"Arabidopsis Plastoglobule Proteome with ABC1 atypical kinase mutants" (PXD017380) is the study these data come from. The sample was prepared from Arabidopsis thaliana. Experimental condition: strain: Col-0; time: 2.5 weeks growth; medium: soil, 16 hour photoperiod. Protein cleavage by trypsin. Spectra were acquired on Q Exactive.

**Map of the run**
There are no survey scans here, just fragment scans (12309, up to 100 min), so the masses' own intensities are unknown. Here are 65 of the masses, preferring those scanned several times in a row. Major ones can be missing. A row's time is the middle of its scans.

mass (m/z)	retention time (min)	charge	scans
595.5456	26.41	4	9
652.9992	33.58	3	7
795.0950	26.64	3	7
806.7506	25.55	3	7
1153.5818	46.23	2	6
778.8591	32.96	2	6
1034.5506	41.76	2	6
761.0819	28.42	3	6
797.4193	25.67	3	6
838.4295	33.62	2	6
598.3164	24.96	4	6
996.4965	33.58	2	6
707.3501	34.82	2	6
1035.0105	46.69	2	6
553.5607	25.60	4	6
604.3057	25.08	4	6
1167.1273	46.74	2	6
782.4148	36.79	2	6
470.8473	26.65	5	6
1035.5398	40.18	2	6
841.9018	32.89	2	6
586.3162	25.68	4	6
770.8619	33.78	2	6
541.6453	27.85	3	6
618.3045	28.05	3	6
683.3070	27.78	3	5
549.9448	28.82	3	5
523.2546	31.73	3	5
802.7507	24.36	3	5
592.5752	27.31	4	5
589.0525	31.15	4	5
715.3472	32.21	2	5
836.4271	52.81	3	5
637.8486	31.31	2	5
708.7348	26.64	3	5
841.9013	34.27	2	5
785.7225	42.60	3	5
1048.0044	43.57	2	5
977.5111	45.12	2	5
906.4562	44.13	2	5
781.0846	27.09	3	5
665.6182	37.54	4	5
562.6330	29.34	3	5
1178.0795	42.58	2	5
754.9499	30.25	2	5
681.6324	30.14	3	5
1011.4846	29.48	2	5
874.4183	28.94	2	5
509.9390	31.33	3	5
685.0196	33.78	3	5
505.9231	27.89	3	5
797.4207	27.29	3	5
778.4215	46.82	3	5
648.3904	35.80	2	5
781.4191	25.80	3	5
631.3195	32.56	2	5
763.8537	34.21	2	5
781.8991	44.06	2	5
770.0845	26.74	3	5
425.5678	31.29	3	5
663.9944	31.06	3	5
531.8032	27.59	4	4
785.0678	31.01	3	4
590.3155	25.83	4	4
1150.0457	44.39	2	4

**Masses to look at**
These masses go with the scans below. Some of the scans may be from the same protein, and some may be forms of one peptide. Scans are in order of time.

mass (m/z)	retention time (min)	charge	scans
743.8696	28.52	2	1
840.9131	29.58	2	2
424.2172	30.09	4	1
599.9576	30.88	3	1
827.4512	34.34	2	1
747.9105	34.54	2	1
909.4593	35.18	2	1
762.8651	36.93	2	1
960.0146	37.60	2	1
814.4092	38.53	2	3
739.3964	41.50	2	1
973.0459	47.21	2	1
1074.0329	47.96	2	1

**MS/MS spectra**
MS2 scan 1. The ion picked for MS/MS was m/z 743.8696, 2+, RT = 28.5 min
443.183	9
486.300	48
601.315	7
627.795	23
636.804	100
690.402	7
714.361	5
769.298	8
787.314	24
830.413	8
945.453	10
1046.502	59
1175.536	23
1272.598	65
Best candidate: TIPETDTQDPIEK 99%
Source protein: Thylakoid lumenal 17.9 kDa protein, chloroplastic (At4g24930, Q9SW33)
Annotated peaks: y11^2 (636.80), y11 (1272.60), y9 (1046.50), y4 (486.30), y11-18^2 (627.80), y10 (1175.54), y8 (945.45), y7 (830.41), y5 (601.32)

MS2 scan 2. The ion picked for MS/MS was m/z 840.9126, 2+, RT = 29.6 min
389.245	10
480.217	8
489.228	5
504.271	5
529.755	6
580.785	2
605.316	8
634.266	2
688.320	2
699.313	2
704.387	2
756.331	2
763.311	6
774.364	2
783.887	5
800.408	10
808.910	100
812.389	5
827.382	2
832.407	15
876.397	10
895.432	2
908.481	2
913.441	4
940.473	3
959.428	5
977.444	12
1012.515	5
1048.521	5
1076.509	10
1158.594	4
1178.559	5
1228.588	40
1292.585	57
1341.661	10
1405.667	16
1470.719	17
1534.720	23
Best candidate: RNDTM(ox)ELTVTDIEK 99%
Source protein: ATP synthase subunit delta, chloroplastic (ATPD, Q9SSS9)
Annotated peaks: b11 (1292.59), b11-64 (1228.59), b13 (1534.72), b13-64 (1470.72), b12 (1405.67), precursor-17^2 (832.41), b8 (977.44), b9 (1076.51), y3 (389.25), b7 (876.40), y5 (605.32), b8-18^2 (480.22), b9-18^2 (529.76), b6 (763.31), b8^2 (489.23), a9 (1048.52), b8-18 (959.43), b9-64 (1012.52), y4 (504.27), b8-64 (913.44), b6-64 (699.31), b5 (634.27), y6 (704.39)

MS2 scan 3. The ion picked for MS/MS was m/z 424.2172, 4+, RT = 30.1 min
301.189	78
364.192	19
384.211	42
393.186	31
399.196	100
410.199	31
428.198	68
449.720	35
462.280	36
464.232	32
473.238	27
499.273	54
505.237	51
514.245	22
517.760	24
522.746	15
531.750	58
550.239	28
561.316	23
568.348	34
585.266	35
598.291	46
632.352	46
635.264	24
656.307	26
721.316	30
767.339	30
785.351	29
Best candidate: VKPSSPAELEALM(ox)GPK and an aluminium ion in place of three protons (+23.958 Da), position not fixed by the fragments 40%
Source protein: Glycine cleavage system H protein 3, mitochondrial (GDH3, Q9LQL0), if the peptide is right
Annotated peaks: y3 (301.19), y9-18^2 (505.24), y6 (632.35), y11^2 (598.29), y8^2 (449.72), y6-64 (568.35), y7^2 (393.19), y7-18 (767.34), y7 (785.35), PAELE(al)A internal (635.26), y5 (561.32), y9^2 (514.25), b10-18^2 (522.75)

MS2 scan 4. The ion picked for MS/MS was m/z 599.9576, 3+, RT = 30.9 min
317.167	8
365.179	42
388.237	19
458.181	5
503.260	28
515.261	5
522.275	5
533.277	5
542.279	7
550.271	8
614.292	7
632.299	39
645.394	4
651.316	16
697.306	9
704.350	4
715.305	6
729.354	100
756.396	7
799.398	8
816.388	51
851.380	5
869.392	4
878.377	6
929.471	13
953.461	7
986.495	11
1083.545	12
Best candidate: EKYFM(ox)PGLSPEDAAAR 99%
Source protein: Photosynthetic NDH subunit of lumenal location 2, chloroplastic (PNSL2, Q9XI73)
Annotated peaks: y7 (729.35), y8 (816.39), y7^2 (365.18), y6 (632.30), y5 (503.26), y4 (388.24), b5-64 (651.32), y9 (929.47), y11 (1083.55), y10 (986.50), b5-18 (697.31), b4-18 (550.27), y6-18 (614.29), y11^2 (542.28), b5 (715.31), b7-18 (851.38), y11-18^2 (533.28), b7 (869.39)

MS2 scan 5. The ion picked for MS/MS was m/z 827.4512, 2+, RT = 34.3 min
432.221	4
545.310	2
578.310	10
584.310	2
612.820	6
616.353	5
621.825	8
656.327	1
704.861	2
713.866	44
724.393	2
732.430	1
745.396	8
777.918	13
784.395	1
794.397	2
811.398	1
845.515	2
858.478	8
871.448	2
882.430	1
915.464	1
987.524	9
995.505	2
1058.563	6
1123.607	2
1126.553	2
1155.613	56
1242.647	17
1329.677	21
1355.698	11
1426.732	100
Best candidate: VKPSSPAELEALMGPK 99%
Source protein: Glycine cleavage system H protein 3, mitochondrial (GDH3, Q9LQL0)
Annotated peaks: y14 (1426.73), y11 (1155.61), y14^2 (713.87), y13 (1329.68), y12 (1242.65), y15^2 (777.92), y11^2 (578.31), y9 (987.52), y8 (858.48), y7 (745.40), y12^2 (621.83), y12-18^2 (612.82), y10 (1058.56), y6 (616.35), y14-18^2 (704.86), y5 (545.31)

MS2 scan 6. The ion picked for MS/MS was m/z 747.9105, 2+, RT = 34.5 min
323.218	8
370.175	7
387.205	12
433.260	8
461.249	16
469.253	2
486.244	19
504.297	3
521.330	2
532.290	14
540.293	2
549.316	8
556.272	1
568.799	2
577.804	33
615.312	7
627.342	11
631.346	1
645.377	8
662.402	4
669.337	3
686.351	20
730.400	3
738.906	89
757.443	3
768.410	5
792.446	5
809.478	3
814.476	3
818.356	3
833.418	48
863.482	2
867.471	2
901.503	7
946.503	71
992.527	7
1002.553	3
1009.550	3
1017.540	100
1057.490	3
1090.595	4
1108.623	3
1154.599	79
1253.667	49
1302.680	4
Best candidate: QIVHALFAEVPDR 99%
Source protein: Large ribosomal subunit protein bL17c (RPL17, Q9M385)
Annotated peaks: y9 (1017.54), precursor-18^2 (738.91), y10 (1154.60), y8 (946.50), y11 (1253.67), y7 (833.42), y10^2 (577.80), y6 (686.35), b4-17 (461.25), b5-17 (532.29), y11^2 (627.34), b5 (549.32), b6-17 (645.38), y3-17 (370.18), y5 (615.31), b9-17 (992.53), b7-17 (792.45), b6 (662.40), b12-18 (1302.68), b9 (1009.55), b10 (1108.62), b7 (809.48), b8-17 (863.48), y10-18^2 (568.80)
Probably mixed in: QKPISEEFDYTSGPTIEVAK [z=3] - y7 (757.44), y8 (814.48), y9 (901.50), y10 (1002.55)

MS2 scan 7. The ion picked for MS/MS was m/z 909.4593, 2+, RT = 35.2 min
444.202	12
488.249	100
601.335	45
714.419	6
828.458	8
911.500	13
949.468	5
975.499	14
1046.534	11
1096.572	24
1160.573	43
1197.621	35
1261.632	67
Best candidate: LSQDLTNAM(ox)NILPESR 99%
Source protein: Photosynthetic NDH subunit of lumenal location 2, chloroplastic (PNSL2, Q9XI73)
Annotated peaks: y4 (488.25), y11 (1261.63), y5 (601.34), y10 (1160.57), y11-64 (1197.62), y8 (975.50), y8-64 (911.50), y9 (1046.53), y7 (828.46), y6 (714.42)

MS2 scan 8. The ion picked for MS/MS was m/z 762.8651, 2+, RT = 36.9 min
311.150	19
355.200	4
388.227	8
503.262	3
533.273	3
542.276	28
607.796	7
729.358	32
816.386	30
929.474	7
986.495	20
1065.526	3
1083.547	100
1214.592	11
Against scan 4, this peptide measures about 273.14 Da lighter. Recurring here: scan 4's y4, y5, y7, y8, y9, y10, y11 and y11^2.
Best candidate: YFMPGLSPEDAAAR 99%
Source protein: Photosynthetic NDH subunit of lumenal location 2, chloroplastic (PNSL2, Q9XI73)
Annotated peaks: y11 (1083.55), y7 (729.36), y8 (816.39), y11^2 (542.28), y10 (986.50), y12 (1214.59), y4 (388.23), y9 (929.47), y12^2 (607.80), PGLS internal (355.20), y11-18 (1065.53), y11-18^2 (533.27), y5 (503.26)

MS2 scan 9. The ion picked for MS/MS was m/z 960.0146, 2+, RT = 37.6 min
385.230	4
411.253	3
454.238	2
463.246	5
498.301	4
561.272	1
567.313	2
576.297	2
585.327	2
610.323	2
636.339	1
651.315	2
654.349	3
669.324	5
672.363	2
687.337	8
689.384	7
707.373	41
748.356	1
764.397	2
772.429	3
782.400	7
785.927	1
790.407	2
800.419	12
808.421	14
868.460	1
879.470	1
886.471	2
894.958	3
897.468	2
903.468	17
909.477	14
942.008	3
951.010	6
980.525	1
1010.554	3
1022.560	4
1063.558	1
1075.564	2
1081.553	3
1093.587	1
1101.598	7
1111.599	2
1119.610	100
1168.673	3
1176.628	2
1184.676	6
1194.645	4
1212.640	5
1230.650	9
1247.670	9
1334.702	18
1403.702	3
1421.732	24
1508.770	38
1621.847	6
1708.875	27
Best candidate: IPSLSSSQPLTTPFTQSK 99%
Source protein: Thylakoid lumenal 17.9 kDa protein, chloroplastic (At4g24930, Q9SW33)
Annotated peaks: y10 (1119.61), y6 (707.37), y14 (1508.77), y16 (1708.88), y13 (1421.73), y12 (1334.70), y17^2 (903.47), y7 (808.42), y8 (909.48), b8 (800.42), y11 (1247.67), y11-17 (1230.65), b8-18 (782.40), y10-18 (1101.60), precursor-18^2 (951.01), y15 (1621.85), y4 (463.25), b12 (1212.64), y9 (1022.56), b12-18 (1194.65), b5 (498.30), b4 (411.25), y13-18 (1403.70), y17-17^2 (894.96), b7-18 (654.35), b10 (1010.55), b9 (897.47), b7 (672.36), b11 (1111.60), y5 (610.32), b6 (585.33), y7-18 (790.41), b6-18 (567.31), b11-18 (1093.59), PFTQS internal (561.27), b9-18 (879.47)

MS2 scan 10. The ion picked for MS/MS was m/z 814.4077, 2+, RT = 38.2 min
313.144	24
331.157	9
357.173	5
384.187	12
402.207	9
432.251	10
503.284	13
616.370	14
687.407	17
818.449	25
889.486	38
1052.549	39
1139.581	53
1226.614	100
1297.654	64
Best candidate: SATAASSYAMALADVAK 99%
Source protein: ATP synthase subunit delta, chloroplastic (ATPD, Q9SSS9)
Annotated peaks: y12 (1226.61), y13 (1297.65), y11 (1139.58), y10 (1052.55), y9 (889.49), y8 (818.45), y7 (687.41), y6 (616.37), y5 (503.28), b5-18 (384.19), y4 (432.25)

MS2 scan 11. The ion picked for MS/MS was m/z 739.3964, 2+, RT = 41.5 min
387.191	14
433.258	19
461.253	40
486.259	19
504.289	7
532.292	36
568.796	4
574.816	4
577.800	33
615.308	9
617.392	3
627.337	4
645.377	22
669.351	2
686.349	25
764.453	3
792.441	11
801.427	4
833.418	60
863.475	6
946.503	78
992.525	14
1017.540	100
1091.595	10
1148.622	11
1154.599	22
Against scan 6, the neutral mass is about 17.03 Da lighter. Shared peaks include that scan's y5, y6, y7, y8, y9, y10, y10^2 and y11^2. Moved by the same mass: scan 6's b5 to 532.29, b6 to 645.38, b7 to 792.44, b9 to 992.53, b10 to 1091.60.
Best candidate: (pyro)-QIVHALFAEVPDR 99%
Source protein: Large ribosomal subunit protein bL17c (RPL17, Q9M385)
Annotated peaks: y9 (1017.54), y8 (946.50), y7 (833.42), b4 (461.25), b5 (532.29), y10^2 (577.80), y6 (686.35), b6 (645.38), y10 (1154.60), a4 (433.26), b9 (992.53), b7 (792.44), b10 (1091.60), y5 (615.31), b8 (863.48), y11^2 (627.34), y10-18^2 (568.80), a7 (764.45)

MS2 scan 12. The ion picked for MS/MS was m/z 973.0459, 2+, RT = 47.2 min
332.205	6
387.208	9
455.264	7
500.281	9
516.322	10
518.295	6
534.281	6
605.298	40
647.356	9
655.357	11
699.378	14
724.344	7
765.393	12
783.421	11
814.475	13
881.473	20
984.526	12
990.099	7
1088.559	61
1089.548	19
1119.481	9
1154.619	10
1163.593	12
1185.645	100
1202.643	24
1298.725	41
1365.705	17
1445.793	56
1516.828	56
Best candidate: LAMLAFLGFVVQHNVTGK 90%
Source protein: Chlorophyll a-b binding protein 4, chloroplastic (LHCA4, P27521)
Annotated peaks: y11 (1185.65), y13 (1445.79), y14 (1516.83), y12 (1298.73), y7-18 (765.39), y7 (783.42), y6 (655.36), AMLA internal (387.21), b5 (500.28), b6 (647.36), y5 (518.30)

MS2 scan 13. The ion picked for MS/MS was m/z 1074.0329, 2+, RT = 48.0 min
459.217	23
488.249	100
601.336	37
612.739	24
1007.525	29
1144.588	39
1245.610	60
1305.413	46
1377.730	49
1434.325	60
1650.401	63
Best candidate: (pyro)-QAYLSQDLTNAMNILPESR 90%
Source protein: Photosynthetic NDH subunit of lumenal location 2, chloroplastic (PNSL2, Q9XI73)
Annotated peaks: y4 (488.25), y11 (1245.61), y10 (1144.59), y5 (601.34), b4 (459.22)

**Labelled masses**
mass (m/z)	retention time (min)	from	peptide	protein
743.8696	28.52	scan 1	TIPETDTQDPIEK	At4g24930
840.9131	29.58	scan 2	RNDTM(ox)ELTVTDIEK	ATPD
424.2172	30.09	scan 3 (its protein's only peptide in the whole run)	VKPSSPAELEALM(ox)GPK, carrying an aluminium ion in place of three protons (+23.958 Da) at an undetermined site (only a guess)	GDH3, if the peptide is right (rests on one peptide)
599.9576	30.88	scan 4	EKYFM(ox)PGLSPEDAAAR	PNSL2
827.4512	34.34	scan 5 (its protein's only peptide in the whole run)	VKPSSPAELEALMGPK	GDH3 (rests on one peptide)
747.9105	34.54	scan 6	QIVHALFAEVPDR	RPL17
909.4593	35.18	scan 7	LSQDLTNAM(ox)NILPESR	PNSL2
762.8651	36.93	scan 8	YFMPGLSPEDAAAR	PNSL2
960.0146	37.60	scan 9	IPSLSSSQPLTTPFTQSK	At4g24930
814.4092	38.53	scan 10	SATAASSYAMALADVAK	ATPD
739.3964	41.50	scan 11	(pyro)-QIVHALFAEVPDR	RPL17
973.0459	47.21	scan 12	LAMLAFLGFVVQHNVTGK	LHCA4
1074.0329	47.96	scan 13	(pyro)-QAYLSQDLTNAMNILPESR	PNSL2

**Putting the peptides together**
- Scans 1 and 9: 2 peptides of Thylakoid lumenal 17.9 kDa protein, chloroplastic (At4g24930, Q9SW33). These scans cover residues 64-81 and 117-129 of its 225 residues.
- Scans 2 and 10: 2 peptides of ATP synthase subunit delta, chloroplastic (ATPD, Q9SSS9). These scans cover residues 48-78 of its 234 residues.
- Scans 4, 7, 8 and 13: 4 peptides of Photosynthetic NDH subunit of lumenal location 2, chloroplastic (PNSL2, Q9XI73). These scans cover residues 77-92 and 123-141 of its 190 residues.